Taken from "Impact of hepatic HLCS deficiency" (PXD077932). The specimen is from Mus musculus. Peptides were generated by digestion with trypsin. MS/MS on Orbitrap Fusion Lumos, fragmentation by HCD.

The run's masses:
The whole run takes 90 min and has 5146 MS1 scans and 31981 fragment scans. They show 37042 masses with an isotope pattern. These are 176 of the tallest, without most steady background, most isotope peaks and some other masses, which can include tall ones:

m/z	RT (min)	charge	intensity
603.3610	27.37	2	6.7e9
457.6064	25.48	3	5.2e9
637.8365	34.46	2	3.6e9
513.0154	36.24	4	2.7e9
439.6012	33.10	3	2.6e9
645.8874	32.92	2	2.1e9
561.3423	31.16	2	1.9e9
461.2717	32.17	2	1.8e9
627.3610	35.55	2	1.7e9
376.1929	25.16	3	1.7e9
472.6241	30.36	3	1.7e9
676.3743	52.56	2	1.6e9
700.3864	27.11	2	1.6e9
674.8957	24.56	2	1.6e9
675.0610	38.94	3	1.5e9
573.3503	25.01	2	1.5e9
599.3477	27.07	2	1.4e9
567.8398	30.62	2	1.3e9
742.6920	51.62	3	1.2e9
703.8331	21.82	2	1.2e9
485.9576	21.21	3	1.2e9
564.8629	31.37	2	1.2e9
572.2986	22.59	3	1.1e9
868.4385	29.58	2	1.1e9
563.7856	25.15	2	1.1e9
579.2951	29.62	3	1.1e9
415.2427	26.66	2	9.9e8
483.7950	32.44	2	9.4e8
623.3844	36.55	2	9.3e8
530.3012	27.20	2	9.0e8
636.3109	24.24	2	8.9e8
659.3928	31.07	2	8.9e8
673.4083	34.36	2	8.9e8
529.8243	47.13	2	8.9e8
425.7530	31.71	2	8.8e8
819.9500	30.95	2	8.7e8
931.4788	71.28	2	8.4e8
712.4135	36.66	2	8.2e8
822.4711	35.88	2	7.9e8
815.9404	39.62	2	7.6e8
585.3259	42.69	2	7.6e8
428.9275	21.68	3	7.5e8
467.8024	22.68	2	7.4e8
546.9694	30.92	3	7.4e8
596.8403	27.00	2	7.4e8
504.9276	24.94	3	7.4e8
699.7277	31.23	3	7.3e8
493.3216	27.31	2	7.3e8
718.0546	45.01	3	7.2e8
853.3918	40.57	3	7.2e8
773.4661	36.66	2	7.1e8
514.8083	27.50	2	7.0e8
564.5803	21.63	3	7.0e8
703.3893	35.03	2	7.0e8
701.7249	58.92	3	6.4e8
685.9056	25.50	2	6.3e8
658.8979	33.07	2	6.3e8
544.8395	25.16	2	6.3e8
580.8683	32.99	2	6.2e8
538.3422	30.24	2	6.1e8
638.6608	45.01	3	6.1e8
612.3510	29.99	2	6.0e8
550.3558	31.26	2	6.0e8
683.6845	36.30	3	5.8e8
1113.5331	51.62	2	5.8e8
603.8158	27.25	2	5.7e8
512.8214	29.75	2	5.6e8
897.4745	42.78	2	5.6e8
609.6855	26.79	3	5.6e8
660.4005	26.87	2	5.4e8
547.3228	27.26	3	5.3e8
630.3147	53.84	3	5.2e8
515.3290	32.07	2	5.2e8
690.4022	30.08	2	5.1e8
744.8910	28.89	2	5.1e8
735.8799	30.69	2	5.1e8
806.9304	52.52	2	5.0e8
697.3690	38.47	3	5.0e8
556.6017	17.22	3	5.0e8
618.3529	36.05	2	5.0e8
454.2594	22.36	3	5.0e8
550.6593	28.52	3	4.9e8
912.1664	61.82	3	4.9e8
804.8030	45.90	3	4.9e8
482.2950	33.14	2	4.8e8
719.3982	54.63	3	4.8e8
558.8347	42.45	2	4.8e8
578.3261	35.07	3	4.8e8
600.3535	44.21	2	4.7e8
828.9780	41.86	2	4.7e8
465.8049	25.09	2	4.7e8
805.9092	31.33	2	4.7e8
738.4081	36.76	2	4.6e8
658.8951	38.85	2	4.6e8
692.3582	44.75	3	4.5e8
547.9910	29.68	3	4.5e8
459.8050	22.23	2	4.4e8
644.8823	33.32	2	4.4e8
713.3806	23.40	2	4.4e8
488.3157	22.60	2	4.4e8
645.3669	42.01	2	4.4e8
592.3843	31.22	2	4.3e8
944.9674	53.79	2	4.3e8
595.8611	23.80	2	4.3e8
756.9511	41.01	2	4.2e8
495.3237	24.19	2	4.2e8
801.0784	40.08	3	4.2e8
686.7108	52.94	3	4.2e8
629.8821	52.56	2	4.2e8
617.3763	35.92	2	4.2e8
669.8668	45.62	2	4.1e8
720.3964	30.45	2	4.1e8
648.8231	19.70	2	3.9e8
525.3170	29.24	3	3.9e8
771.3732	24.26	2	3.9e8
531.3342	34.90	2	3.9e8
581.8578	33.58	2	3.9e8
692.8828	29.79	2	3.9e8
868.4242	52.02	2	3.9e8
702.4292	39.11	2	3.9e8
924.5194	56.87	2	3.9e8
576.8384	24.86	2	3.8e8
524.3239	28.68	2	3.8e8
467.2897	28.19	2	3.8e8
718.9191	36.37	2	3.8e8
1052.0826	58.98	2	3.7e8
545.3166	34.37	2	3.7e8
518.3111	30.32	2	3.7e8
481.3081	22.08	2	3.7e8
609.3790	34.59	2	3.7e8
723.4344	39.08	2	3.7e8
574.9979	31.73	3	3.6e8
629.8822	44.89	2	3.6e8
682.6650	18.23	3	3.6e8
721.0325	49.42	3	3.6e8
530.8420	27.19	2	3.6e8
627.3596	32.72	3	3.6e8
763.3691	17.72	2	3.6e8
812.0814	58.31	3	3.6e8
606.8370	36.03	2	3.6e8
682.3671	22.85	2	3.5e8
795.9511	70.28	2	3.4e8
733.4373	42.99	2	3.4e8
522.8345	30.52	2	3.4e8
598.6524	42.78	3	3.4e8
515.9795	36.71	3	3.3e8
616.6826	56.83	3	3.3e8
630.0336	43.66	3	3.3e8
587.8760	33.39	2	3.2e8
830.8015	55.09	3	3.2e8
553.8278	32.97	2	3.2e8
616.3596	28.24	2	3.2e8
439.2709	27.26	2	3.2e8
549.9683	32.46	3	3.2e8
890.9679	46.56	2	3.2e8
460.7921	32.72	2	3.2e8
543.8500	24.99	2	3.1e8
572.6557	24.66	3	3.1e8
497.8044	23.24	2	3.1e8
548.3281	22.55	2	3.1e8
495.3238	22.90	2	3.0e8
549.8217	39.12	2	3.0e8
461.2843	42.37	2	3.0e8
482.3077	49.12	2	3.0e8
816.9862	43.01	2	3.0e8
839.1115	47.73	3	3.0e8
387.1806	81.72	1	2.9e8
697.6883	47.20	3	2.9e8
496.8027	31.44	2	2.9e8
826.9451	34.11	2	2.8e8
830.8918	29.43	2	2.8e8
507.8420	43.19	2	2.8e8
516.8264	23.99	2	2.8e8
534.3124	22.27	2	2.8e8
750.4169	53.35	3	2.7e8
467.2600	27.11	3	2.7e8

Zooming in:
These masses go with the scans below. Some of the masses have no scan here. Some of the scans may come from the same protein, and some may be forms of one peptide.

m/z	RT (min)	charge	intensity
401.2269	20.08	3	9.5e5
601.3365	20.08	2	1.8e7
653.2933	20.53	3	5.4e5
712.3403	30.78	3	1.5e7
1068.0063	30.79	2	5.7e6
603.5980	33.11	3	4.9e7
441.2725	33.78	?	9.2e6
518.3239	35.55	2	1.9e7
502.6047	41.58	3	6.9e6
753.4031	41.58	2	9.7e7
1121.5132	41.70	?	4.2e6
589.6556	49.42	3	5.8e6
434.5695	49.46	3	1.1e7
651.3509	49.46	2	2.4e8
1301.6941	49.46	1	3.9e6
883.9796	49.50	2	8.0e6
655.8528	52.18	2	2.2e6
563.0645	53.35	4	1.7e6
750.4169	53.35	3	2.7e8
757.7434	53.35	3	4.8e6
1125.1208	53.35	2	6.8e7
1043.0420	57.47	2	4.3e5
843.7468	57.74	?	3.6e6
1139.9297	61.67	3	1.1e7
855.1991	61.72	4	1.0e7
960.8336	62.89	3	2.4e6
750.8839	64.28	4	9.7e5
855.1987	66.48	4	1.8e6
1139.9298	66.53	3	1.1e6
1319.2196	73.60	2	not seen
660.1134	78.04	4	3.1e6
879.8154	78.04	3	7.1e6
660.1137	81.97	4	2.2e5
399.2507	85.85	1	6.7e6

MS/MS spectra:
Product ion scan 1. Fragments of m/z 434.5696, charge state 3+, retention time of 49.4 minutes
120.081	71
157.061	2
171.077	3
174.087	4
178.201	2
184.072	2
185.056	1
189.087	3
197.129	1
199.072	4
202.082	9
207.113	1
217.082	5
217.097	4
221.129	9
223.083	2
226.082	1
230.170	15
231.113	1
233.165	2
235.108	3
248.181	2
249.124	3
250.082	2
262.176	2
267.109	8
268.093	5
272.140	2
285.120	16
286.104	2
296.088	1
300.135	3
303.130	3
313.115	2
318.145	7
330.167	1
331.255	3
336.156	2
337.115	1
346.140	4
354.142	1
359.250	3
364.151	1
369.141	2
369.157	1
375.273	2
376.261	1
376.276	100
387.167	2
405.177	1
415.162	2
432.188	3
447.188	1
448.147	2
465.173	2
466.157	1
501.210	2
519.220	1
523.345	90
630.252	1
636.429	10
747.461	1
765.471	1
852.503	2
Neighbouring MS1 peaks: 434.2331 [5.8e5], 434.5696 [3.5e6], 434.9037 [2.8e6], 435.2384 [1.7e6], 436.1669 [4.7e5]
Annotation:
| m/z | ion |
|---|---|
| 376.28 | y1 +K[TMT6plex] |
| 523.35 | y2 +F |
| 262.18 | y2^2 |
| 636.43 | y3 +L |
| 765.47 | y4 +E |
| 852.50 | y5 +S |
| 202.08 | b2 +NS |
| 303.13 | b3 +T |
| 359.25 | y1-17 |
| 747.46 | y4-18 |
| 184.07 | b2-18 |
| 185.06 | b2-17 |
| 285.12 | b3-18 |
| 286.10 | b3-17 |
| 432.19 | b4-18 |
| 519.22 | b5-18 |
| 174.09 | a2 |
| 171.08 | internal-ST-18 |
| 189.09 | internal-ST |
| 199.07 | internal-SE-18 |
| 207.11 | internal-FS-28 |
| 217.08 | internal-SE |
| 217.10 | internal-FS-18 |
| 221.13 | internal-TF-28 |
| 231.11 | internal-TF-18 |
| 235.11 | internal-FS |
| 249.12 | internal-TF |
| 318.15 | internal-STF-18 |
| 330.17 | internal-SEL |
| 336.16 | internal-STF |
| 346.14 | internal-FSE-18 |
| 364.15 | internal-FSE |
| 120.08 | imm(F) |
| 230.17 | tag ion |
Peptide call: NSTFSELFK[TMT6plex] (firm)

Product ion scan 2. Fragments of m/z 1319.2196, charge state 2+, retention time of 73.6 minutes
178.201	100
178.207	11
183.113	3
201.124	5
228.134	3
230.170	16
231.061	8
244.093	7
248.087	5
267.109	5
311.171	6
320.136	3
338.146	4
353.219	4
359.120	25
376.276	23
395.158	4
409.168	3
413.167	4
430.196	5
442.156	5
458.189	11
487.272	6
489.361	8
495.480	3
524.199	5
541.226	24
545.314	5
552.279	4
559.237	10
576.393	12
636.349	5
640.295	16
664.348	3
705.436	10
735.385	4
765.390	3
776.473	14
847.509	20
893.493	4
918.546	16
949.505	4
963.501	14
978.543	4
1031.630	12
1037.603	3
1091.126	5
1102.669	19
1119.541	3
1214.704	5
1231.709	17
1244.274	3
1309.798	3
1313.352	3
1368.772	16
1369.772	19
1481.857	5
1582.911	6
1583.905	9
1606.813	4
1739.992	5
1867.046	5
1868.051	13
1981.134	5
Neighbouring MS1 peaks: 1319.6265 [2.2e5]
Annotation:
| m/z | ion |
|---|---|
| 376.28 | y1 +K[TMT6plex] |
| 489.36 | y2 +L |
| 576.39 | y3 +S |
| 705.44 | y4 +E |
| 776.47 | y5 +A |
| 847.51 | y6 +A |
| 918.55 | y7 +A |
| 1031.63 | y8 +L |
| 1102.67 | y9 +A |
| 1231.71 | y10 +E |
| 1368.77 | y11 +H |
| 1481.86 | y12 +L |
| 1582.91 | y13 +T |
| 1867.05 | y17 |
| 231.06 | b2 +DD |
| 359.12 | b3 +Q |
| 458.19 | b4 +V |
| 559.24 | b5 +T |
| 1606.81 | b16 |
| 541.23 | b5-18 |
| 640.30 | b6-18 |
| 430.20 | a4 |
| 183.11 | internal-VT-18 |
| 201.12 | internal-VT |
| 228.13 | internal-QV |
| 244.09 | internal-DQ |
| 267.11 | internal-HE |
| 320.14 | internal-HEA-18 |
| 338.15 | internal-HEA |
| 230.17 | tag ion |
| 1369.77 | y11 M+1 |
| 1583.91 | y13 M+1 |
Peptide call: DDQVTVIGAGVTLHEALAAAESLK[TMT6plex] (firm)

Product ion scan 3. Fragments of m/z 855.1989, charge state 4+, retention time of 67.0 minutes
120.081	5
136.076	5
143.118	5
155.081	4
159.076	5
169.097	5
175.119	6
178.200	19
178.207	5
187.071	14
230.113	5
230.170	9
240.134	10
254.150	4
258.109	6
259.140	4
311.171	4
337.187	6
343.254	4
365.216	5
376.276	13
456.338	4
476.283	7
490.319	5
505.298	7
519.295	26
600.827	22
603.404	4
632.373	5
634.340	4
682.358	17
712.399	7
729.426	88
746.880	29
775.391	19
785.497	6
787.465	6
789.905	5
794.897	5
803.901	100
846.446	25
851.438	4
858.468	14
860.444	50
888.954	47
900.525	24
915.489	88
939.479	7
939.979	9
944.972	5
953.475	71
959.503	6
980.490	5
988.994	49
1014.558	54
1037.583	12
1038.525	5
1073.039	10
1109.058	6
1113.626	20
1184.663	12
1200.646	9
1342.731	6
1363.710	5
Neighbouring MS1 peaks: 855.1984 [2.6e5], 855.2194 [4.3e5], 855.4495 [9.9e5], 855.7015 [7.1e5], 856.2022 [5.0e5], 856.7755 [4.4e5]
Annotation:
| m/z | ion |
|---|---|
| 175.12 | y1 +R |
| 476.28 | y4 +TVT |
| 632.37 | y6 +GV |
| 729.43 | y7 +P |
| 365.22 | y7^2 |
| 858.47 | y8 +E |
| 915.49 | y9 +G |
| 1014.56 | y10 +V |
| 1113.63 | y11 +V |
| 1184.66 | y12 +A |
| 1342.73 | y14 +SA |
| 343.25 | b1 +[TMT6plex]-I |
| 456.34 | b2 +L |
| 785.50 | b5 +TVE |
| 900.53 | b6 +D |
| 1037.58 | b7 +H |
| 519.30 | b7^2 |
| 1200.65 | b8 +Y |
| 600.83 | b8^2 |
| 1363.71 | b9 +Y |
| 682.36 | b9^2 |
| 746.88 | b10^2 +E |
| 775.39 | b11^2 +G |
| 803.90 | b12^2 +G |
| 860.44 | b13^2 +I |
| 888.95 | b14^2 +G |
| 953.48 | b15^2 +E |
| 988.99 | b16^2 +A |
| 1038.53 | b17^2 +V |
| 259.14 | y2-17 |
| 712.40 | y7-17 |
| 794.90 | b12-18^2 |
| 851.44 | b13-18^2 |
| 1073.04 | b18-18^2 |
| 155.08 | internal-PG |
| 159.08 | internal-SA |
| 187.07 | internal-EG |
| 230.11 | internal-SAA |
| 254.15 | internal-PGV |
| 258.11 | internal-GEA |
| 136.08 | imm(Y) |
| 230.17 | tag ion |
Peptide call: [TMT6plex]-ILTVEDHYYEGGIGEAVSAAVVGEPGVTVTR (firm)

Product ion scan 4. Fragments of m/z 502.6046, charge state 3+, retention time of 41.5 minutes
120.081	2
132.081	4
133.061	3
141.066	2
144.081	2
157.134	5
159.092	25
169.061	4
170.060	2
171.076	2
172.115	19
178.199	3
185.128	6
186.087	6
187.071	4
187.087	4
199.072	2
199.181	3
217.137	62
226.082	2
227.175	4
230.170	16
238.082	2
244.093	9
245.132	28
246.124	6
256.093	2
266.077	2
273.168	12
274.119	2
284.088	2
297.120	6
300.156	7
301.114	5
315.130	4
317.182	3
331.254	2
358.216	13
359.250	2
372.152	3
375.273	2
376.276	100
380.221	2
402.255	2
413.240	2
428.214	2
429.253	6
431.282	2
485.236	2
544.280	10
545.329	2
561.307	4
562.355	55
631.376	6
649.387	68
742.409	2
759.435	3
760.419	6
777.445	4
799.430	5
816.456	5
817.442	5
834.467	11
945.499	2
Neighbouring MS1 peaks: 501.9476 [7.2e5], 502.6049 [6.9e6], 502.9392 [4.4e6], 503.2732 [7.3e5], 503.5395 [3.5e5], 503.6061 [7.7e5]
Annotation:
| m/z | ion |
|---|---|
| 376.28 | y1 +K[TMT6plex] |
| 562.36 | y2 +W |
| 649.39 | y3 +S |
| 777.45 | y4 +Q |
| 834.47 | y5 +G |
| 245.13 | b2 +ML |
| 358.22 | b3 +L |
| 429.25 | b4 +A |
| 544.28 | b5 +D |
| 359.25 | y1-17 |
| 545.33 | y2-17 |
| 273.17 | y2-17^2 |
| 631.38 | y3-18 |
| 759.44 | y4-18 |
| 760.42 | y4-17 |
| 380.22 | y4-18^2 |
| 816.46 | y5-18 |
| 817.44 | y5-17 |
| 945.50 | y6-17 |
| 217.14 | a2 |
| 157.13 | internal-LA-28 |
| 185.13 | internal-LA |
| 186.09 | internal-QG |
| 187.07 | internal-AD |
| 199.18 | internal-LL-28 |
| 227.18 | internal-LL |
| 244.09 | internal-DQ |
| 246.12 | internal-SW-28 |
| 274.12 | internal-SW |
| 300.16 | internal-LAD |
| 301.11 | internal-DQG |
| 315.13 | internal-ADQ |
| 372.15 | internal-ADQG |
| 413.24 | internal-LLAD |
| 428.21 | internal-LADQ |
| 159.09 | imm(W) |
| 230.17 | tag ion |
Peptide call: MLLADQGQSWK[TMT6plex] (firm)

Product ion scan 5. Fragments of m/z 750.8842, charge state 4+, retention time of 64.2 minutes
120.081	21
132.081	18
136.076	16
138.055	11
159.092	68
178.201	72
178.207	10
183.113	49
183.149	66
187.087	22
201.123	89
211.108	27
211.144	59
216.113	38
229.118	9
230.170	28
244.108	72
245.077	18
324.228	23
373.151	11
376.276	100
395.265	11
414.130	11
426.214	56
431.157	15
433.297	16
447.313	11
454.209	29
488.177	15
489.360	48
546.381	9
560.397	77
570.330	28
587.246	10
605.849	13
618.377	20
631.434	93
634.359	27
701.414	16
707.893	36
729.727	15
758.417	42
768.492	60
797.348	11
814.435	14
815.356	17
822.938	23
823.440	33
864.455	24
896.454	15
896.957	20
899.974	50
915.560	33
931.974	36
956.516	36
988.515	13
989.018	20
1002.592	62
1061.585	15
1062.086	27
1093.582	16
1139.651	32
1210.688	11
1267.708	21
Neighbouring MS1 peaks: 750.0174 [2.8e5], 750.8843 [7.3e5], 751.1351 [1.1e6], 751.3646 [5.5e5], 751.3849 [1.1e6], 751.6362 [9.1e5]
Annotation:
| m/z | ion |
|---|---|
| 376.28 | y1 +K[TMT6plex] |
| 489.36 | y2 +I |
| 560.40 | y3 +A |
| 631.43 | y4 +A |
| 768.49 | y5 +H |
| 915.56 | y6 +F |
| 1002.59 | y7 +S |
| 1139.65 | y8 +H |
| 570.33 | y8^2 |
| 1210.69 | y9 +A |
| 605.85 | y9^2 |
| 1267.71 | y10 +G |
| 634.36 | y10^2 |
| 707.89 | y11^2 +F |
| 758.42 | y12^2 +T |
| 822.94 | y13^2 +E |
| 896.45 | y14^2 +M[Oxidation] |
| 931.97 | y15^2 +A |
| 988.52 | y16^2 +I |
| 1093.58 | y18^2 +PI |
| 229.12 | b2 +EV |
| 815.36 | b7 |
| 864.46 | y14-64^2 |
| 899.97 | y15-64^2 |
| 956.52 | y16-64^2 |
| 1061.59 | y18-64^2 |
| 211.11 | b2-18 |
| 454.21 | b4-18 |
| 797.35 | b7-18 |
| 201.12 | a2 |
| 183.15 | internal-PI-28 |
| 211.14 | internal-PI |
| 216.11 | internal-GW-28 |
| 244.11 | internal-GW |
| 245.08 | internal-ED |
| 324.23 | internal-PII |
| 373.15 | internal-GWE |
| 395.27 | internal-PIIA |
| 431.16 | internal-WED |
| 488.18 | internal-GWED |
| 120.08 | imm(F) |
| 159.09 | imm(W) |
| 230.17 | tag ion |
| 823.44 | y13^2 M+1 |
| 896.96 | y14^2 M+1 |
| 989.02 | y16^2 M+1 |
| 1062.09 | y18-64^2 M+1 |
Peptide call: EVGWEDVPIIAM[Oxidation]ETFGAHSFHAAIK[TMT6plex] (firm)

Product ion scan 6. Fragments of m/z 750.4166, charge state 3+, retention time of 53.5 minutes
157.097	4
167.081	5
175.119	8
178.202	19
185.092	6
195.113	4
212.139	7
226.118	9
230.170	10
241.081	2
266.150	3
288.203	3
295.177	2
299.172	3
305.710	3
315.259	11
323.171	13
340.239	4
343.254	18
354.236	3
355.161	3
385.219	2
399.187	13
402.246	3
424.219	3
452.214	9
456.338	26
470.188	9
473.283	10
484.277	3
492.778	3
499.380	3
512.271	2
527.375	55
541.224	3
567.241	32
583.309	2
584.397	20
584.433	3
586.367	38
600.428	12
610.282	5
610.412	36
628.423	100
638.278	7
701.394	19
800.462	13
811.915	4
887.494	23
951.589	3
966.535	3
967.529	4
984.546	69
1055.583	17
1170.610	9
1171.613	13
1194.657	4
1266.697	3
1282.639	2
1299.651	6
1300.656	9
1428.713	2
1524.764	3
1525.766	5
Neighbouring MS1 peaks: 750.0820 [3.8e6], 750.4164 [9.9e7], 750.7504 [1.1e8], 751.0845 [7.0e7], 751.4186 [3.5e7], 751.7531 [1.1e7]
Annotation:
| m/z | ion |
|---|---|
| 175.12 | y1 +R |
| 288.20 | y2 +I |
| 402.25 | y3 +N |
| 473.28 | y4 +A |
| 586.37 | y5 +I |
| 701.39 | y6 +D |
| 800.46 | y7 +V |
| 887.49 | y8 +S |
| 984.55 | y9 +P |
| 492.78 | y9^2 |
| 1055.58 | y10 +A |
| 1170.61 | y11 +D |
| 1299.65 | y12 +E |
| 1524.76 | y14 +PQ |
| 343.25 | b1 +[TMT6plex]-I |
| 456.34 | b2 +L |
| 527.38 | b3 +A |
| 628.42 | b4 +T |
| 1194.66 | b9 |
| 385.22 | y3-17 |
| 966.54 | y9-18 |
| 967.53 | y9-17 |
| 610.41 | b4-18 |
| 315.26 | a1 |
| 499.38 | a3 |
| 600.43 | a4 |
| 157.10 | internal-PS-28 |
| 167.08 | internal-PS-18 |
| 185.09 | internal-PS |
| 195.11 | internal-PP |
| 226.12 | internal-PQ |
| 299.17 | internal-IAN |
| 323.17 | internal-PPQ |
| 355.16 | internal-PQE |
| 399.19 | internal-PSVD |
| 424.22 | internal-TPPQ |
| 452.21 | internal-PPQE |
| 470.19 | internal-PQED |
| 512.27 | internal-PSVDI |
| 541.22 | internal-PQEDA |
| 567.24 | internal-PPQED |
| 583.31 | internal-PSVDIA |
| 638.28 | internal-PPQEDA |
| 230.17 | tag ion |
| 1171.61 | y11 M+1 |
| 1300.66 | y12 M+1 |
| 1525.77 | y14 M+1 |
Peptide call: [TMT6plex]-ILATPPQEDAPSVDIANIR (firm)

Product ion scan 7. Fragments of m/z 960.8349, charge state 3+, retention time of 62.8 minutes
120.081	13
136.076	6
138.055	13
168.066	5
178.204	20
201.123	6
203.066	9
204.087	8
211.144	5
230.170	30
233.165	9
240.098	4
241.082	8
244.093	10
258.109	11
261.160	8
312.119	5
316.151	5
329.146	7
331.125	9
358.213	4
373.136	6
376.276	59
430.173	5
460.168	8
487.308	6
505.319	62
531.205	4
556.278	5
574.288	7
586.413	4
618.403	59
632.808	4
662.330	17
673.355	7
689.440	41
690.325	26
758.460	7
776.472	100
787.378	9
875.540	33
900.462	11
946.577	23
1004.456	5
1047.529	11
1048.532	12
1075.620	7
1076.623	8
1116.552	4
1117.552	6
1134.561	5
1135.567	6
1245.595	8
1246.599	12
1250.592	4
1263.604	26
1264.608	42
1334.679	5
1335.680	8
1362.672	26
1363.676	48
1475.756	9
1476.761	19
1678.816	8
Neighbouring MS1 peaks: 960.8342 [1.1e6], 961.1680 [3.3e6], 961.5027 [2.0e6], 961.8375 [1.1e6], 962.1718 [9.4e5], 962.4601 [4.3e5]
Annotation:
| m/z | ion |
|---|---|
| 376.28 | y1 +K[TMT6plex] |
| 505.32 | y2 +E |
| 618.40 | y3 +L |
| 689.44 | y4 +A |
| 776.47 | y5 +S |
| 875.54 | y6 +V |
| 946.58 | y7 +A |
| 1075.62 | y8 +E |
| 261.16 | b2 +LF |
| 690.33 | b5 +YEH |
| 787.38 | b6 +P |
| 900.46 | b7 +I |
| 1047.53 | b8 +F |
| 1134.56 | b9 +S |
| 1263.60 | b10 +E |
| 1362.67 | b11 +V |
| 1475.76 | b12 +I |
| 487.31 | y2-18 |
| 758.46 | y5-18 |
| 1116.55 | b9-18 |
| 1245.60 | b10-18 |
| 233.17 | a2 |
| 662.33 | a5 |
| 1334.68 | a11 |
| 201.12 | internal-IS |
| 203.07 | internal-SD |
| 211.14 | internal-PI |
| 240.10 | internal-QE-18 |
| 244.09 | internal-DQ |
| 258.11 | internal-QE |
| 316.15 | internal-SEV |
| 329.15 | internal-QEA |
| 331.13 | internal-SDQ |
| 358.21 | internal-PIF |
| 373.14 | internal-DQE |
| 430.17 | internal-YEH |
| 460.17 | internal-SDQE |
| 574.29 | internal-PIFSE |
| 673.36 | internal-PIFSEV |
| 120.08 | imm(F) |
| 136.08 | imm(Y) |
| 230.17 | tag ion |
| 1048.53 | b8 M+1 |
| 1076.62 | y8 M+1 |
| 1135.57 | b9 M+1 |
| 1246.60 | b10-18 M+1 |
Peptide call: LFYEHPIFSEVISDQEAVSALEK[TMT6plex] (firm)

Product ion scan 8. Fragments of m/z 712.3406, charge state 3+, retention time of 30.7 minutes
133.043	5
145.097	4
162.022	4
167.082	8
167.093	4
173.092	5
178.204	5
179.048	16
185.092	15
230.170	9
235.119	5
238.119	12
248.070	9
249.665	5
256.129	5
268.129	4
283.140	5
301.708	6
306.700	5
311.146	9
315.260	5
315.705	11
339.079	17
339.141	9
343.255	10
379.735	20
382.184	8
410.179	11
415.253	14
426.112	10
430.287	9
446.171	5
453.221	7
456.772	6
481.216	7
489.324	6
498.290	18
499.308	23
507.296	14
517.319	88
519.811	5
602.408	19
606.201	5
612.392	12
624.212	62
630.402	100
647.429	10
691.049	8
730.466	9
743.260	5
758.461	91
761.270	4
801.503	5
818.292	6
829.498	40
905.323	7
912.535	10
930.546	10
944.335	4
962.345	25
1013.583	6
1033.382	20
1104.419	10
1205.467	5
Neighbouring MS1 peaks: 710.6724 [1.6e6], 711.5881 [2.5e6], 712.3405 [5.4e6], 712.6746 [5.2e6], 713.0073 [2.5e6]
Annotation:
| m/z | ion |
|---|---|
| 179.05 | y1 +C[Carbamidomethyl] |
| 339.08 | y2 +C[Carbamidomethyl] |
| 426.11 | y3 +S |
| 624.21 | y5 +PT |
| 761.27 | y6 +H |
| 818.29 | y7 +G |
| 905.32 | y8 +S |
| 962.35 | y9 +G |
| 1033.38 | y10 +A |
| 1104.42 | y11 +A |
| 1205.47 | y12 +T |
| 343.26 | b1 +[TMT6plex]-I |
| 430.29 | b2 +S |
| 517.32 | b3 +S |
| 630.40 | b4 +I |
| 758.46 | b5 +Q |
| 829.50 | b6 +A |
| 930.55 | b7 +T |
| 606.20 | y5-18 |
| 743.26 | y6-18 |
| 944.34 | y9-18 |
| 499.31 | b3-18 |
| 612.39 | b4-18 |
| 912.54 | b7-18 |
| 1013.58 | b8-18 |
| 315.26 | a1 |
| 489.32 | a3 |
| 602.41 | a4 |
| 730.47 | a5 |
| 801.50 | a6 |
| 145.10 | internal-AT-28 |
| 173.09 | internal-AT |
| 235.12 | internal-HP |
| 248.07 | internal-SC[Carbamidomethyl] |
| 339.14 | internal-GSGH |
| 446.17 | internal-PTSC[Carbamidomethyl] |
| 133.04 | imm(C(cam)) |
| 230.17 | tag ion |
Peptide call: [TMT6plex]-ISSIQATTAAGSGHPTSC[Carbamidomethyl]C[Carbamidomethyl] (firm)

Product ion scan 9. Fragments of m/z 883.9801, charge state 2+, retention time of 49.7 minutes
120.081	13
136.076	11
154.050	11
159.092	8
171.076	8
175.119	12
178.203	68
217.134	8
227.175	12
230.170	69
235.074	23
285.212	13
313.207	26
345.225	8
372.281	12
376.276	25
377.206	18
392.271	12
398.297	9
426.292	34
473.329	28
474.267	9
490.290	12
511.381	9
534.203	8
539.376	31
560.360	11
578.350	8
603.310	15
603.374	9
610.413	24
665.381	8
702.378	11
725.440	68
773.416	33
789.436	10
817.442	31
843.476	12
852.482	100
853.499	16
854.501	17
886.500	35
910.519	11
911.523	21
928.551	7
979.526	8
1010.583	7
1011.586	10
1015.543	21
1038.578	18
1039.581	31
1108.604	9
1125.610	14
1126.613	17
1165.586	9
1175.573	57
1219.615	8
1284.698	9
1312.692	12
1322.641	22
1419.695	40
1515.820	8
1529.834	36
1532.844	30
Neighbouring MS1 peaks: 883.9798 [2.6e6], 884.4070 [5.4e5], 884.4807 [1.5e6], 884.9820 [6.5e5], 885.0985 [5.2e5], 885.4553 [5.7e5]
Annotation:
| m/z | ion |
|---|---|
| 376.28 | y1 +K[TMT6plex] |
| 578.35 | y2 +W[Oxidation] |
| 665.38 | y3 +S |
| 377.21 | b1 +[TMT6plex]-M[Oxidation] |
| 490.29 | b2 +L |
| 603.37 | b3 +L |
| 789.44 | b5 +AD |
| 426.29 | b2-64 |
| 539.38 | b3-64 |
| 610.41 | b4-64 |
| 725.44 | b5-64 |
| 853.50 | b6-64 |
| 910.52 | b7-64 |
| 1038.58 | b8-64 |
| 1125.61 | b9-64 |
| 159.09 | imm(W) |
| 230.17 | tag ion |
| 854.50 | b6-64 M+1 |
| 1126.61 | b9-64 M+1 |
Peptide call: [TMT6plex]-M[Oxidation]LLADQGQSW[Oxidation]K[TMT6plex] (tentative)

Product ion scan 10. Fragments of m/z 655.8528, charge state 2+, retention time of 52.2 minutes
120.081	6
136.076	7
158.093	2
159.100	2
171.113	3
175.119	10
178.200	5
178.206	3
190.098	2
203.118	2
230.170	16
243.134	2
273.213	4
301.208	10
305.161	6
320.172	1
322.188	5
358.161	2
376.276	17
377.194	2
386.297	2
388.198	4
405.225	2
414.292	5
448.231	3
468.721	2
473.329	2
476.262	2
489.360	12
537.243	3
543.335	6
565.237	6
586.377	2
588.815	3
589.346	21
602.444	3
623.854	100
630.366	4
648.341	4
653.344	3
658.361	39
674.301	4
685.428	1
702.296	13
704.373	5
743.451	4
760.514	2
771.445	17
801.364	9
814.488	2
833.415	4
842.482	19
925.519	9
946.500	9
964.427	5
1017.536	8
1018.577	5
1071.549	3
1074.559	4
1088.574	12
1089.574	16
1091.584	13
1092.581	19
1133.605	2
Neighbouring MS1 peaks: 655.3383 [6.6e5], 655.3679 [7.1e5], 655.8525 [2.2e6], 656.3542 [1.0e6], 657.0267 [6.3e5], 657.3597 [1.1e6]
Annotation:
| m/z | ion |
|---|---|
| 175.12 | y1 +R |
| 322.19 | y2 +F |
| 653.34 | y5 +LAM[Oxidation] |
| 301.21 | b1 +[TMT6plex]-A |
| 414.29 | b2 +L |
| 543.34 | b3 +E |
| 658.36 | b4 +D |
| 771.45 | b5 +L |
| 842.48 | b6 +A |
| 158.09 | y1-17 |
| 305.16 | y2-17 |
| 405.23 | y3-64 |
| 476.26 | y4-64 |
| 589.35 | y5-64 |
| 704.37 | y6-64 |
| 833.42 | y7-64 |
| 946.50 | y8-64 |
| 925.52 | b7-64 |
| 273.21 | a1 |
| 386.30 | a2 |
| 630.37 | a4 |
| 743.45 | a5 |
| 814.49 | a6 |
| 623.85 | precursor-64^2 |
| 358.16 | internal-LED |
| 120.08 | imm(F) |
| 230.17 | tag ion |
Peptide call: [TMT6plex]-ALEDLAM[Oxidation]FR (firm)

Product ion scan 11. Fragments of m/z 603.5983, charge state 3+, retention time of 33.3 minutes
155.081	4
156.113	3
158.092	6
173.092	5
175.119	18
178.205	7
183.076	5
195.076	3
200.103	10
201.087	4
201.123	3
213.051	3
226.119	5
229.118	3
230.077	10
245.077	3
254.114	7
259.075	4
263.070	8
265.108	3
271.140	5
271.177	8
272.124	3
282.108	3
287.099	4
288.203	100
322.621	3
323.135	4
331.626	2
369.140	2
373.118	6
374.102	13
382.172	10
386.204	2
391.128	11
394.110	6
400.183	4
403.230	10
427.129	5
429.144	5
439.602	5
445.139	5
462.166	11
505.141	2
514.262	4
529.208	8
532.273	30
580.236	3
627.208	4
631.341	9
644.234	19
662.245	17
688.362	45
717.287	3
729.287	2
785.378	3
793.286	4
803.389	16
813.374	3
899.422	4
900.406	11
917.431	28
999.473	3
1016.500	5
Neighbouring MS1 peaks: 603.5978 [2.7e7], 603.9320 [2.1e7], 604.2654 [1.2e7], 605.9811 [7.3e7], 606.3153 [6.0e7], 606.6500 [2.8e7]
Annotation:
| m/z | ion |
|---|---|
| 175.12 | y1 +R |
| 288.20 | y2 +L |
| 403.23 | y3 +D |
| 532.27 | y4 +E |
| 631.34 | y5 +V |
| 688.36 | y6 +G |
| 803.39 | y7 +D |
| 917.43 | y8 +N |
| 1016.50 | y9 +V |
| 201.09 | b2 +EA |
| 272.12 | b3 +A |
| 400.18 | b4 +Q |
| 662.25 | b6 +M[Oxidation]D |
| 793.29 | b7 +M |
| 158.09 | y1-17 |
| 271.18 | y2-17 |
| 386.20 | y3-17 |
| 514.26 | y4-18 |
| 785.38 | y7-18 |
| 899.42 | y8-18 |
| 900.41 | y8-17 |
| 999.47 | y9-17 |
| 183.08 | b2-18 |
| 254.11 | b3-18 |
| 382.17 | b4-18 |
| 529.21 | b5-18 |
| 644.23 | b6-18 |
| 729.29 | b7-64 |
| 173.09 | a2 |
| 200.10 | internal-AQ |
| 201.12 | internal-VE-28 |
| 229.12 | internal-VE |
| 230.08 | internal-ND |
| 245.08 | internal-ED |
| 263.07 | internal-M[Oxidation]D |
| 271.14 | internal-AAQ |
| 287.10 | internal-NDG |
| 391.13 | internal-QM[Oxidation]D |
| 394.11 | internal-M[Oxidation]DM |
| 462.17 | internal-AQM[Oxidation]D |
Peptide call: EAAQM[Oxidation]DMVNDGVEDLR (firm)

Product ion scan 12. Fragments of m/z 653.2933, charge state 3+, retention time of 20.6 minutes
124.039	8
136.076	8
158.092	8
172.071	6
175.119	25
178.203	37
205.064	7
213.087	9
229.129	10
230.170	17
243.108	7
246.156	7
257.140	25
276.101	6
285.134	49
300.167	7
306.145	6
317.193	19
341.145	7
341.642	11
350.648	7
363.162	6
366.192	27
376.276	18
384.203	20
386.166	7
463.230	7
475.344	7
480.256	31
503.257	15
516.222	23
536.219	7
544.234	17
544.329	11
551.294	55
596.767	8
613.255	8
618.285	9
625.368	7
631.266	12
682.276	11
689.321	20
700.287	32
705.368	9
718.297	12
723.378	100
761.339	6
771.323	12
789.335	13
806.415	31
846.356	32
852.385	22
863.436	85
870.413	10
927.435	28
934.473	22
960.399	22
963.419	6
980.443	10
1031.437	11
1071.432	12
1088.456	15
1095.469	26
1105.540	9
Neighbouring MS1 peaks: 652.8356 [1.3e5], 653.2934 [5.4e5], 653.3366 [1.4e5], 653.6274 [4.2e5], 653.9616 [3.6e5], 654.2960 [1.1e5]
Annotation:
| m/z | ion |
|---|---|
| 175.12 | y1 +R |
| 246.16 | y2 +A |
| 317.19 | y3 +A |
| 480.26 | y4 +Y |
| 551.29 | y5 +A |
| 723.38 | y7 +AT |
| 870.41 | y8 +M[Oxidation] |
| 927.44 | y9 +G |
| 285.13 | b2 +HF |
| 384.20 | b3 +V |
| 544.23 | b4 +C[Carbamidomethyl] |
| 631.27 | b5 +S |
| 718.30 | b6 +S |
| 789.34 | b7 +A |
| 846.36 | b8 +G |
| 960.40 | b9 +N |
| 1031.44 | b10 +A |
| 516.22 | b10^2 |
| 1088.46 | b11 +G |
| 158.09 | y1-17 |
| 229.13 | y2-17 |
| 300.17 | y3-17 |
| 463.23 | y4-17 |
| 705.37 | y7-18 |
| 806.42 | y8-64 |
| 863.44 | y9-64 |
| 934.47 | y10-64 |
| 1105.54 | y12-64 |
| 366.19 | b3-18 |
| 613.26 | b5-18 |
| 700.29 | b6-18 |
| 350.65 | b6-18^2 |
| 771.32 | b7-18 |
| 386.17 | b7-18^2 |
| 1071.43 | b11-17 |
| 536.22 | b11-17^2 |
| 257.14 | a2 |
| 761.34 | a7 |
| 172.07 | internal-GN |
| 205.06 | internal-GM[Oxidation] |
| 243.11 | internal-AGN |
| 276.10 | internal-AGM[Oxidation] |
| 306.15 | internal-AYA |
| 136.08 | imm(Y) |
Peptide call: HFVC[Carbamidomethyl]SSAGNAGM[Oxidation]ATAYAAR (firm)

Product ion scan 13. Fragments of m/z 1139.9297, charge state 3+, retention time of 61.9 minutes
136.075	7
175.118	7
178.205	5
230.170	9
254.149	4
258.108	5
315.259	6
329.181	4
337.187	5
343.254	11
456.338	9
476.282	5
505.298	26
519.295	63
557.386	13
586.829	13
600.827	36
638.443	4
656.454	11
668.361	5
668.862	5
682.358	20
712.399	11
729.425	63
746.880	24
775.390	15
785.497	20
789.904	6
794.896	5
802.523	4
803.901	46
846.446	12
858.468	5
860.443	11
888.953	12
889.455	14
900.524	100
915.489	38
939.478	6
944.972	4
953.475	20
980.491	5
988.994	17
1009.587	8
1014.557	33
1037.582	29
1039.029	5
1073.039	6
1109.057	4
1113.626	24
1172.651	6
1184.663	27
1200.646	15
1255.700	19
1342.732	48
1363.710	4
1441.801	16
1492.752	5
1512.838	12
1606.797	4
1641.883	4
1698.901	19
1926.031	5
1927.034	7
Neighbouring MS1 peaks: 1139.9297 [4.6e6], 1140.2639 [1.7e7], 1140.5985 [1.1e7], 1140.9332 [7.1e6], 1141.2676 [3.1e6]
Same neutral mass as scan 3, in a different charge state, but 5 min earlier. Shared peaks include scan 3's y4, y7, y8, y9, y10, y11, y12 and y14.
Annotation:
| m/z | ion |
|---|---|
| 175.12 | y1 +R |
| 476.28 | y4 +TVT |
| 729.43 | y7 +PGV |
| 858.47 | y8 +E |
| 915.49 | y9 +G |
| 1014.56 | y10 +V |
| 1113.63 | y11 +V |
| 1184.66 | y12 +A |
| 1255.70 | y13 +A |
| 1342.73 | y14 +S |
| 1441.80 | y15 +V |
| 1512.84 | y16 +A |
| 1641.88 | y17 +E |
| 1698.90 | y18 +G |
| 1926.03 | y21 +GGI |
| 343.25 | b1 +[TMT6plex]-I |
| 456.34 | b2 +L |
| 557.39 | b3 +T |
| 656.45 | b4 +V |
| 785.50 | b5 +E |
| 900.52 | b6 +D |
| 1037.58 | b7 +H |
| 519.30 | b7^2 |
| 1200.65 | b8 +Y |
| 600.83 | b8^2 |
| 1363.71 | b9 +Y |
| 682.36 | b9^2 |
| 1492.75 | b10 +E |
| 746.88 | b10^2 |
| 775.39 | b11^2 +G |
| 1606.80 | b12 +G |
| 803.90 | b12^2 |
| 860.44 | b13^2 +I |
| 888.95 | b14^2 +G |
| 953.48 | b15^2 +E |
| 988.99 | b16^2 +A |
| 712.40 | y7-17 |
| 638.44 | b4-18 |
| 794.90 | b12-18^2 |
| 1073.04 | b18-18^2 |
| 315.26 | a1 |
| 1009.59 | a7 |
| 1172.65 | a8 |
| 254.15 | internal-PGV |
| 258.11 | internal-GEA |
| 329.18 | internal-AVSA |
| 136.08 | imm(Y) |
| 230.17 | tag ion |
| 889.46 | b14^2 M+1 |
| 1927.03 | y21 M+1 |
Peptide call: [TMT6plex]-ILTVEDHYYEGGIGEAVSAAVVGEPGVTVTR (firm)

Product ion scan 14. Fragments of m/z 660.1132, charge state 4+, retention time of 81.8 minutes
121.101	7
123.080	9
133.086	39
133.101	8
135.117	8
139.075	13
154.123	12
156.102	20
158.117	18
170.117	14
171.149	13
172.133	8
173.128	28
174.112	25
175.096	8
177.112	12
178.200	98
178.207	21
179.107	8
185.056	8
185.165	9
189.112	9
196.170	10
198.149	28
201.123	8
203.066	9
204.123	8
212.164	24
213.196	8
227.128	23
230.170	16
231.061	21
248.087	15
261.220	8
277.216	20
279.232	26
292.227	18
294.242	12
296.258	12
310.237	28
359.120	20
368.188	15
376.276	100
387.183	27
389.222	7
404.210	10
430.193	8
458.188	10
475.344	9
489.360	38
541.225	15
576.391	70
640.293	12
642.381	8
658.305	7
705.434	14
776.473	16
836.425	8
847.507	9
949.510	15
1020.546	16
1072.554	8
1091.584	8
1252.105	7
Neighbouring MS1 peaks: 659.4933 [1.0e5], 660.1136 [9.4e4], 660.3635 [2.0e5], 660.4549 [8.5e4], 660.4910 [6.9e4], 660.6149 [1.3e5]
Same neutral mass as scan 2, in a different charge state, but 8 min later. Shared peaks include scan 2's b3, b4, y1, y2, y3, y4, y5 and y6.
Annotation:
| m/z | ion |
|---|---|
| 376.28 | y1 +K[TMT6plex] |
| 489.36 | y2 +L |
| 576.39 | y3 +S |
| 705.43 | y4 +E |
| 776.47 | y5 +A |
| 847.51 | y6 +A |
| 231.06 | b2 +DD |
| 359.12 | b3 +Q |
| 458.19 | b4 +V |
| 658.31 | b6 +TV |
| 541.23 | b5-18 |
| 640.29 | b6-18 |
| 203.07 | a2 |
| 430.19 | a4 |
| 230.17 | tag ion |
Peptide call: DDQVTVIGAGVTLHEALAAAESLK[TMT6plex] (good)

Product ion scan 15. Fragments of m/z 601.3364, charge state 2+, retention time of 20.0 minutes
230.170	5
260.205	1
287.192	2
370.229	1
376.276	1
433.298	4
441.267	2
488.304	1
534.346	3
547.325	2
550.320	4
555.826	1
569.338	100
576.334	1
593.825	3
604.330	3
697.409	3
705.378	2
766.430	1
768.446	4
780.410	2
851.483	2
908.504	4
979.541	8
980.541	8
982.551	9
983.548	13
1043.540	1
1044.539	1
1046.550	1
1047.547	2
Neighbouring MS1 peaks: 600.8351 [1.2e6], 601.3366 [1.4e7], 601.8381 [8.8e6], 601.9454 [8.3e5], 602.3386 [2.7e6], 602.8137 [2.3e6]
Annotation:
| m/z | ion |
|---|---|
| 376.28 | y1 +K[TMT6plex] |
| 433.30 | y2 +G |
| 534.35 | y3 +T |
| 697.41 | y4 +Y |
| 768.45 | y5 +A |
| 287.19 | b1 +[TMT6plex]-G |
| 851.48 | y6-64 |
| 370.23 | b2-64 |
| 441.27 | b3-64 |
| 604.33 | b4-64 |
| 705.38 | b5-64 |
| 569.34 | precursor-64^2 |
| 230.17 | tag ion |
Peptide call: [TMT6plex]-GM[Oxidation]AYTGK[TMT6plex] (good)

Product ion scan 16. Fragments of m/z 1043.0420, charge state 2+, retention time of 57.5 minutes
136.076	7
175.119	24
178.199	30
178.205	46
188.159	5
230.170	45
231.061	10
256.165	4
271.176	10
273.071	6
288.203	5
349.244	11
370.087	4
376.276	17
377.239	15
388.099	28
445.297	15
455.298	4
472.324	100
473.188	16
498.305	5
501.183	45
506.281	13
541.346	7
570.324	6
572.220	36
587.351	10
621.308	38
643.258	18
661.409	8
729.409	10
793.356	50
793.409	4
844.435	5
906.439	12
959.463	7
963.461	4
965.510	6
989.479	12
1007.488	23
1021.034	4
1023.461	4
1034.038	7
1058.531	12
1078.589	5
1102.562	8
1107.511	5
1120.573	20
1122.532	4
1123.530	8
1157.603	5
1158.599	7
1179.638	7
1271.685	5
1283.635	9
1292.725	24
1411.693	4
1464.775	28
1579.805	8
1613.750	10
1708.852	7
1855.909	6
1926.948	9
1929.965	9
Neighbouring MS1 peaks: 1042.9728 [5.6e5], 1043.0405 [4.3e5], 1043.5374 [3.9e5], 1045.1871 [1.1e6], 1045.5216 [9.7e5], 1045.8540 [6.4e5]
Annotation:
| m/z | ion |
|---|---|
| 175.12 | y1 +R |
| 288.20 | y2 +L |
| 472.32 | y4 +AI |
| 587.35 | y5 +N[Deamidated] |
| 965.51 | y8 +YQS |
| 1078.59 | y9 +L |
| 1179.64 | y10 +T |
| 1292.73 | y11 +L |
| 1464.78 | y13 +GD |
| 1579.81 | y14 +D |
| 1708.85 | y15 +E |
| 377.24 | b1 +[TMT6plex]-F |
| 506.28 | b2 +E |
| 621.31 | b3 +D |
| 793.36 | b5 +GD |
| 906.44 | b6 +L |
| 1007.49 | b7 +T |
| 1120.57 | b8 +L |
| 1283.64 | b9 +Y |
| 1411.69 | b10 +Q |
| 1613.75 | b12 +SN[Deamidated] |
| 271.18 | y2-17 |
| 455.30 | y4-17 |
| 570.32 | y5-17 |
| 989.48 | b7-18 |
| 1102.56 | b8-18 |
| 349.24 | a1 |
| 1034.04 | precursor-18^2 |
| 136.08 | imm(Y) |
| 230.17 | tag ion |
Peptide call: [TMT6plex]-FEDGDLTLYQSN[Deamidated]AILR (firm)

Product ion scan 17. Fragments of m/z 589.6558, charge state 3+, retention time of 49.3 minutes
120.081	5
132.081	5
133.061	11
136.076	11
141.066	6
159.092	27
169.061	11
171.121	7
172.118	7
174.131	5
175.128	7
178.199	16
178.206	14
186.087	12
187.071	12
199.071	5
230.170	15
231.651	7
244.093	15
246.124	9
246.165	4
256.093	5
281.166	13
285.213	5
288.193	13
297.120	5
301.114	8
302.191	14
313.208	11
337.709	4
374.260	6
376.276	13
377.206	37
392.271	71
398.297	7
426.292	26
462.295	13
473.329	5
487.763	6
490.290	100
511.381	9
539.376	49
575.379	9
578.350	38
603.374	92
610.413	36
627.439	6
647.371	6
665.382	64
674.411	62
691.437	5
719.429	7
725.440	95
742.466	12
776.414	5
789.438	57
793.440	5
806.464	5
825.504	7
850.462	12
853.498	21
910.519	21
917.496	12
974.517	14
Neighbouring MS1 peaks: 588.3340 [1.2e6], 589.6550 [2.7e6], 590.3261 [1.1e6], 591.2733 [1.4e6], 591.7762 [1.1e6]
Annotation:
| m/z | ion |
|---|---|
| 376.28 | y1 +K[TMT6plex] |
| 578.35 | y2 +W[Oxidation] |
| 665.38 | y3 +S |
| 793.44 | y4 +Q |
| 850.46 | y5 +G |
| 377.21 | b1 +[TMT6plex]-M[Oxidation] |
| 490.29 | b2 +L |
| 603.37 | b3 +L |
| 674.41 | b4 +A |
| 789.44 | b5 +D |
| 917.50 | b6 +Q |
| 974.52 | b7 +G |
| 281.17 | y2-17^2 |
| 647.37 | y3-18 |
| 776.41 | y4-17 |
| 426.29 | b2-64 |
| 539.38 | b3-64 |
| 610.41 | b4-64 |
| 725.44 | b5-64 |
| 853.50 | b6-64 |
| 910.52 | b7-64 |
| 462.30 | a2 |
| 575.38 | a3 |
| 186.09 | internal-QG |
| 187.07 | internal-AD |
| 244.09 | internal-DQ |
| 301.11 | internal-DQG |
| 159.09 | imm(W) |
| 230.17 | tag ion |
Peptide call: [TMT6plex]-M[Oxidation]LLADQGQSW[Oxidation]K[TMT6plex] (good)

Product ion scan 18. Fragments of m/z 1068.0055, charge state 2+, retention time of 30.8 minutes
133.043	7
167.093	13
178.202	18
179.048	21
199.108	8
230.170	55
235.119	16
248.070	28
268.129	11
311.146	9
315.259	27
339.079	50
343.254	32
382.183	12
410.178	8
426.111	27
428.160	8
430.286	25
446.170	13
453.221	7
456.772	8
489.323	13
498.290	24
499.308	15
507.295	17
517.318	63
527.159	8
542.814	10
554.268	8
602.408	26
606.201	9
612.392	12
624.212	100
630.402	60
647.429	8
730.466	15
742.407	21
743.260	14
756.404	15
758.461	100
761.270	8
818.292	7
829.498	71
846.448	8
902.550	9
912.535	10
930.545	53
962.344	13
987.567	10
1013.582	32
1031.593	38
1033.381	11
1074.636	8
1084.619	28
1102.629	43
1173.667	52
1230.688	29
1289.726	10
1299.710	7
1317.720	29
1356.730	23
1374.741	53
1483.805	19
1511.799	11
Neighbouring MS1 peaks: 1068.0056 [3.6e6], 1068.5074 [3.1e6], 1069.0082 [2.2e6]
Same neutral mass as scan 8, in a different charge state and at about the same time. Shared peaks include that scan's y1, y2, y3, y5, y6, y7, y9 and y10.
Annotation:
| m/z | ion |
|---|---|
| 179.05 | y1 +C[Carbamidomethyl] |
| 339.08 | y2 +C[Carbamidomethyl] |
| 426.11 | y3 +S |
| 527.16 | y4 +T |
| 624.21 | y5 +P |
| 761.27 | y6 +H |
| 818.29 | y7 +G |
| 962.34 | y9 +GS |
| 1033.38 | y10 +A |
| 343.25 | b1 +[TMT6plex]-I |
| 430.29 | b2 +S |
| 517.32 | b3 +S |
| 630.40 | b4 +I |
| 758.46 | b5 +Q |
| 829.50 | b6 +A |
| 930.55 | b7 +T |
| 1031.59 | b8 +T |
| 1102.63 | b9 +A |
| 1173.67 | b10 +A |
| 1230.69 | b11 +G |
| 1317.72 | b12 +S |
| 1374.74 | b13 +G |
| 1511.80 | b14 +H |
| 756.40 | b14^2 |
| 606.20 | y5-18 |
| 743.26 | y6-18 |
| 499.31 | b3-18 |
| 612.39 | b4-18 |
| 912.54 | b7-18 |
| 1013.58 | b8-18 |
| 1084.62 | b9-18 |
| 1299.71 | b12-18 |
| 1356.73 | b13-18 |
| 846.45 | b16-18^2 |
| 315.26 | a1 |
| 489.32 | a3 |
| 602.41 | a4 |
| 730.47 | a5 |
| 902.55 | a7 |
| 1074.64 | a9 |
| 1289.73 | a12 |
| 1483.81 | a14 |
| 199.11 | internal-PT |
| 235.12 | internal-HP |
| 248.07 | internal-SC[Carbamidomethyl] |
| 446.17 | internal-PTSC[Carbamidomethyl] |
| 133.04 | imm(C(cam)) |
| 230.17 | tag ion |
Peptide call: [TMT6plex]-ISSIQATTAAGSGHPTSC[Carbamidomethyl]C[Carbamidomethyl] (firm)

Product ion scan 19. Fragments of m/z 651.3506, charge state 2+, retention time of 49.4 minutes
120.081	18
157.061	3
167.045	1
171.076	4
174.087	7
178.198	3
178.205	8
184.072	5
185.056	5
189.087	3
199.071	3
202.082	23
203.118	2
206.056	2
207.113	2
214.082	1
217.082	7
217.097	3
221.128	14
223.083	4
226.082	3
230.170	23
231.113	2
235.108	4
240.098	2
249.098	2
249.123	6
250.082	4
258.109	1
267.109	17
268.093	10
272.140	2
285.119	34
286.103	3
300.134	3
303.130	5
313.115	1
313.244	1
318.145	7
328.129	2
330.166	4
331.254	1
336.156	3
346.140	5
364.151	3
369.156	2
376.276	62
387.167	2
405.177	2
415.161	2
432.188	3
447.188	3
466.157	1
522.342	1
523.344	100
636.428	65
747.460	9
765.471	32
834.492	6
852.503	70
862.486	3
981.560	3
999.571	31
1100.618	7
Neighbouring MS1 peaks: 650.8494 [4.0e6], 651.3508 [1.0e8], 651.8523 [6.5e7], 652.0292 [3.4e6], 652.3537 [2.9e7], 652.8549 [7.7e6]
Same neutral mass as scan 1, at another charge and at about the same time. Shared peaks include that scan's b2, b3, y1, y2, y3, y4 and y5.
Annotation:
| m/z | ion |
|---|---|
| 376.28 | y1 +K[TMT6plex] |
| 523.34 | y2 +F |
| 636.43 | y3 +L |
| 765.47 | y4 +E |
| 852.50 | y5 +S |
| 999.57 | y6 +F |
| 1100.62 | y7 +T |
| 202.08 | b2 +NS |
| 303.13 | b3 +T |
| 747.46 | y4-18 |
| 834.49 | y5-18 |
| 981.56 | y6-18 |
| 184.07 | b2-18 |
| 185.06 | b2-17 |
| 285.12 | b3-18 |
| 286.10 | b3-17 |
| 432.19 | b4-18 |
| 174.09 | a2 |
| 171.08 | internal-ST-18 |
| 189.09 | internal-ST |
| 199.07 | internal-SE-18 |
| 207.11 | internal-FS-28 |
| 217.08 | internal-SE |
| 217.10 | internal-FS-18 |
| 221.13 | internal-TF-28 |
| 231.11 | internal-TF-18 |
| 235.11 | internal-FS |
| 249.12 | internal-TF |
| 318.15 | internal-STF-18 |
| 330.17 | internal-SEL |
| 336.16 | internal-STF |
| 346.14 | internal-FSE-18 |
| 364.15 | internal-FSE |
| 120.08 | imm(F) |
| 230.17 | tag ion |
Peptide call: NSTFSELFK[TMT6plex] (firm)

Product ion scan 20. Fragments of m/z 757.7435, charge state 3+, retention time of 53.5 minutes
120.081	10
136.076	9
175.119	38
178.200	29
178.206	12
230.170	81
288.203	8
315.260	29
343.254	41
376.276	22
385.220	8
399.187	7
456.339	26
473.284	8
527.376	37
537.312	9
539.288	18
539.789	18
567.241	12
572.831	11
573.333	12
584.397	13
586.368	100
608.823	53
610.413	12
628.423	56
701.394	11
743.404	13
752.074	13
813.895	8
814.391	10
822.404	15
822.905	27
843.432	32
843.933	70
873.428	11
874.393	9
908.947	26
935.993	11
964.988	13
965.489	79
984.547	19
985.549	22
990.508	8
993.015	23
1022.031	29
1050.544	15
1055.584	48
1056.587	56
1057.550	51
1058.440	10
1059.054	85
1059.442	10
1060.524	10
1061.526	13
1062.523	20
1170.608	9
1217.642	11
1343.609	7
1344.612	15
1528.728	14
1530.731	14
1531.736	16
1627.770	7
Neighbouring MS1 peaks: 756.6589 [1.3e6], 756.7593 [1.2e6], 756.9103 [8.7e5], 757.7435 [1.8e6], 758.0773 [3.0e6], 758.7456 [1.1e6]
Compared with scan 6, this peptide measures about 21.98 Da heavier. Recurring here: scan 6's y1, y2, y4, y5, y6, y9, y10 and y11.
Annotation:
| m/z | ion |
|---|---|
| 175.12 | y1 +R |
| 288.20 | y2 +I |
| 473.28 | y4 +AN |
| 586.37 | y5 +I |
| 701.39 | y6 +D |
| 984.55 | y9 +PSV |
| 1055.58 | y10 +A |
| 1170.61 | y11 +D |
| 822.40 | y15^2 |
| 964.99 | y18^2 +LAT |
| 343.25 | b1 +[TMT6plex]-I |
| 456.34 | b2 +L |
| 527.38 | b3 +A |
| 628.42 | b4 +T |
| 385.22 | y3-17 |
| 1528.73 | y14-18 |
| 813.90 | y15-17^2 |
| 610.41 | b4-18 |
| 315.26 | a1 |
| 752.07 | precursor-17^3 |
| 399.19 | internal-PSVD |
| 230.17 | tag ion |
| 814.39 | y15-17^2 M+1 |
| 822.91 | y15^2 M+1 |
| 985.55 | y9 M+1 |
| 1056.59 | y10 M+1 |
Peptide call: [TMT6plex]-ILATPPQEDAPSVDIANIR, carrying a sodium ion in place of a proton (+21.982 Da) at an undetermined site (good)

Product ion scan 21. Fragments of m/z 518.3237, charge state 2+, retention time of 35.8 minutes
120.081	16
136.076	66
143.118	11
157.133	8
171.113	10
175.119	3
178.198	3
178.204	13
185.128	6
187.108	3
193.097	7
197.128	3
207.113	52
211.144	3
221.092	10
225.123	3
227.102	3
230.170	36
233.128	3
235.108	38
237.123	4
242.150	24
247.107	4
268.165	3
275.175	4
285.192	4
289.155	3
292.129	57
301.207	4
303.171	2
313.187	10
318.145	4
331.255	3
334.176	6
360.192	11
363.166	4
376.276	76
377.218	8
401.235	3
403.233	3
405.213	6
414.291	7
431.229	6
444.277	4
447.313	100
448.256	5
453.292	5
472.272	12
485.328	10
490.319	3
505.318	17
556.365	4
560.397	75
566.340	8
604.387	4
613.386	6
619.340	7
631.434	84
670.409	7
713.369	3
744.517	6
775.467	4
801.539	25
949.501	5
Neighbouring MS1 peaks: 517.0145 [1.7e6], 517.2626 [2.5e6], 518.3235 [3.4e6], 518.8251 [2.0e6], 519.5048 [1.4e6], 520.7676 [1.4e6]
Annotation:
| m/z | ion |
|---|---|
| 376.28 | y1 +K[TMT6plex] |
| 447.31 | y2 +A |
| 560.40 | y3 +L |
| 631.43 | y4 +A |
| 744.52 | y5 +L |
| 801.54 | y6 +G |
| 235.11 | b2 +AY |
| 292.13 | b3 +G |
| 405.21 | b4 +L |
| 207.11 | a2 |
| 377.22 | a4 |
| 143.12 | internal-GL-28 |
| 157.13 | internal-LA-28 |
| 171.11 | internal-GL |
| 185.13 | internal-LA |
| 193.10 | internal-YG-28 |
| 221.09 | internal-YG |
| 242.15 | internal-GLA |
| 334.18 | internal-YGL |
| 136.08 | imm(Y) |
| 230.17 | tag ion |
Peptide call: AYGLALAK[TMT6plex] (firm)

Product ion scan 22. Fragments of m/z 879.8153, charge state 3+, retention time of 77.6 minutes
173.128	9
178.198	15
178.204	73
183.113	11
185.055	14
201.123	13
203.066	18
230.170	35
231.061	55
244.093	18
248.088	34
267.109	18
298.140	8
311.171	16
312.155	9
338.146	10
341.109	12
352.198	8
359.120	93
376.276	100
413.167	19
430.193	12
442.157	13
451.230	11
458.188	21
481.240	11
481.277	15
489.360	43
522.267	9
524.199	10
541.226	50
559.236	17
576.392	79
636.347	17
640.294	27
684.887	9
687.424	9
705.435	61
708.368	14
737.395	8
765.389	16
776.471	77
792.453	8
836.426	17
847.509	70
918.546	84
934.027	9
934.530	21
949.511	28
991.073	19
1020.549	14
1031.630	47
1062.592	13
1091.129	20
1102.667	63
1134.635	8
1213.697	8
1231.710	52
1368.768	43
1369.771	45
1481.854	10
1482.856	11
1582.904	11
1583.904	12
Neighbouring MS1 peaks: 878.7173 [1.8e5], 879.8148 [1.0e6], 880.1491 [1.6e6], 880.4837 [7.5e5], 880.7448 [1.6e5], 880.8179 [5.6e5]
The same neutral mass as scan 14, in a different charge state, but 4 min earlier. Shared peaks include scan 14's b3, b4, y1, y2, y3, y4, y5 and y6.
Annotation:
| m/z | ion |
|---|---|
| 376.28 | y1 +K[TMT6plex] |
| 489.36 | y2 +L |
| 576.39 | y3 +S |
| 705.44 | y4 +E |
| 776.47 | y5 +A |
| 847.51 | y6 +A |
| 918.55 | y7 +A |
| 1031.63 | y8 +L |
| 1102.67 | y9 +A |
| 1231.71 | y10 +E |
| 1368.77 | y11 +H |
| 684.89 | y11^2 |
| 1481.85 | y12 +L |
| 1582.90 | y13 +T |
| 934.03 | y17^2 |
| 231.06 | b2 +DD |
| 359.12 | b3 +Q |
| 458.19 | b4 +V |
| 559.24 | b5 +T |
| 687.42 | y4-18 |
| 1213.70 | y10-18 |
| 341.11 | b3-18 |
| 541.23 | b5-18 |
| 640.29 | b6-18 |
| 203.07 | a2 |
| 430.19 | a4 |
| 173.13 | internal-VT-28 |
| 183.11 | internal-VT-18 |
| 201.12 | internal-VT |
| 244.09 | internal-DQ |
| 267.11 | internal-HE |
| 338.15 | internal-HEA |
| 352.20 | internal-TLH |
| 451.23 | internal-LHEA |
| 481.24 | internal-TLHE |
| 230.17 | tag ion |
| 1369.77 | y11 M+1 |
| 1482.86 | y12 M+1 |
| 1583.90 | y13 M+1 |
Peptide call: DDQVTVIGAGVTLHEALAAAESLK[TMT6plex] (firm)

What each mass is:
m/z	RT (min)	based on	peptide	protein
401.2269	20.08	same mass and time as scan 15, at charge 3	[TMT6plex]-GM[Oxidation]AYTGK[TMT6plex]	Tkt (or a close relative)
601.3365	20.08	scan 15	[TMT6plex]-GM[Oxidation]AYTGK[TMT6plex]	Tkt (or a close relative)
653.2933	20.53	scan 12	HFVC[Carbamidomethyl]SSAGNAGM[Oxidation]ATAYAAR	Sds
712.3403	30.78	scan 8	[TMT6plex]-ISSIQATTAAGSGHPTSC[Carbamidomethyl]C[Carbamidomethyl]	Tkt
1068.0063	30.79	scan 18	[TMT6plex]-ISSIQATTAAGSGHPTSC[Carbamidomethyl]C[Carbamidomethyl]	Tkt
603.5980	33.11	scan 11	EAAQM[Oxidation]DMVNDGVEDLR	Gstp1
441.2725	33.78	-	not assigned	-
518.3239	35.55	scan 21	AYGLALAK[TMT6plex]	Tkt (or a close relative)
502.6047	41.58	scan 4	MLLADQGQSWK[TMT6plex]	Gstp1 (or a close relative)
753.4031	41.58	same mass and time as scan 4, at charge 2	MLLADQGQSWK[TMT6plex]	Gstp1 (or a close relative)
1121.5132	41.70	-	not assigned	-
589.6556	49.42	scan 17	[TMT6plex]-M[Oxidation]LLADQGQSW[Oxidation]K[TMT6plex]	Gstp1 (or a close relative)
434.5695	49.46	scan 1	NSTFSELFK[TMT6plex]	Tkt
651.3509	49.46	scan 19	NSTFSELFK[TMT6plex]	Tkt
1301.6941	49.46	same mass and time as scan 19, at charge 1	NSTFSELFK[TMT6plex]	Tkt
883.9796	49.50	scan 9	[TMT6plex]-M[Oxidation]LLADQGQSW[Oxidation]K[TMT6plex] (only a guess)	Gstp1 (or a close relative), if the peptide is right
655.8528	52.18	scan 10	[TMT6plex]-ALEDLAM[Oxidation]FR	Tkt (or a close relative)
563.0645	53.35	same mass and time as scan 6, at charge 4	[TMT6plex]-ILATPPQEDAPSVDIANIR	Tkt
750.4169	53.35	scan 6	[TMT6plex]-ILATPPQEDAPSVDIANIR	Tkt
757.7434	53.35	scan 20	[TMT6plex]-ILATPPQEDAPSVDIANIR with a sodium ion in place of a proton (+21.982 Da); the site is not settled	Tkt
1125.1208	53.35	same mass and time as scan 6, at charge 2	[TMT6plex]-ILATPPQEDAPSVDIANIR	Tkt
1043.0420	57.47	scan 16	[TMT6plex]-FEDGDLTLYQSN[Deamidated]AILR	Gstp1 (or a close relative)
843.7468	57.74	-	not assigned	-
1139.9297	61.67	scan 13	[TMT6plex]-ILTVEDHYYEGGIGEAVSAAVVGEPGVTVTR	Tkt
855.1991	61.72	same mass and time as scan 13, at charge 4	[TMT6plex]-ILTVEDHYYEGGIGEAVSAAVVGEPGVTVTR	Tkt
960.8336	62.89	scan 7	LFYEHPIFSEVISDQEAVSALEK[TMT6plex]	Sds
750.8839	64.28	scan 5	EVGWEDVPIIAM[Oxidation]ETFGAHSFHAAIK[TMT6plex]	Sds
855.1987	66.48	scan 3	[TMT6plex]-ILTVEDHYYEGGIGEAVSAAVVGEPGVTVTR	Tkt
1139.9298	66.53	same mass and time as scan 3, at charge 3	[TMT6plex]-ILTVEDHYYEGGIGEAVSAAVVGEPGVTVTR	Tkt
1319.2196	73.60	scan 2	DDQVTVIGAGVTLHEALAAAESLK[TMT6plex]	Tkt
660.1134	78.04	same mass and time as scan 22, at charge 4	DDQVTVIGAGVTLHEALAAAESLK[TMT6plex]	Tkt
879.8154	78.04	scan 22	DDQVTVIGAGVTLHEALAAAESLK[TMT6plex]	Tkt
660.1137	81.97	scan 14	DDQVTVIGAGVTLHEALAAAESLK[TMT6plex]	Tkt
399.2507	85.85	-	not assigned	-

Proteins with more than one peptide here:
- Scans 1, 2, 3, 6, 8, 10, 13, 14, 15, 18, 19, 20, 21 and 22: 8 peptides of Transketolase (Tkt, P40142). These scans cover residues 24-42, 134-140, 284-302, 320-327, 344-352, 430-438, 500-523 and 556-586 of its 623 residues. 3 of the peptides could also come from a close relative.
- Scans 4, 11, 16 and 17: 3 peptides of Glutathione S-transferase P 1 (Gstp1, P19157). These scans cover residues 20-30, 56-71 and 86-101 of its 210 residues. 2 of the peptides could also come from a close relative. Scan 9 may belong here too.
- Scans 5, 7 and 12: 3 peptides of L-serine dehydratase/L-threonine deaminase (Sds, Q8VBT2). These scans cover residues 59-77, 182-206 and 235-257 of its 327 residues.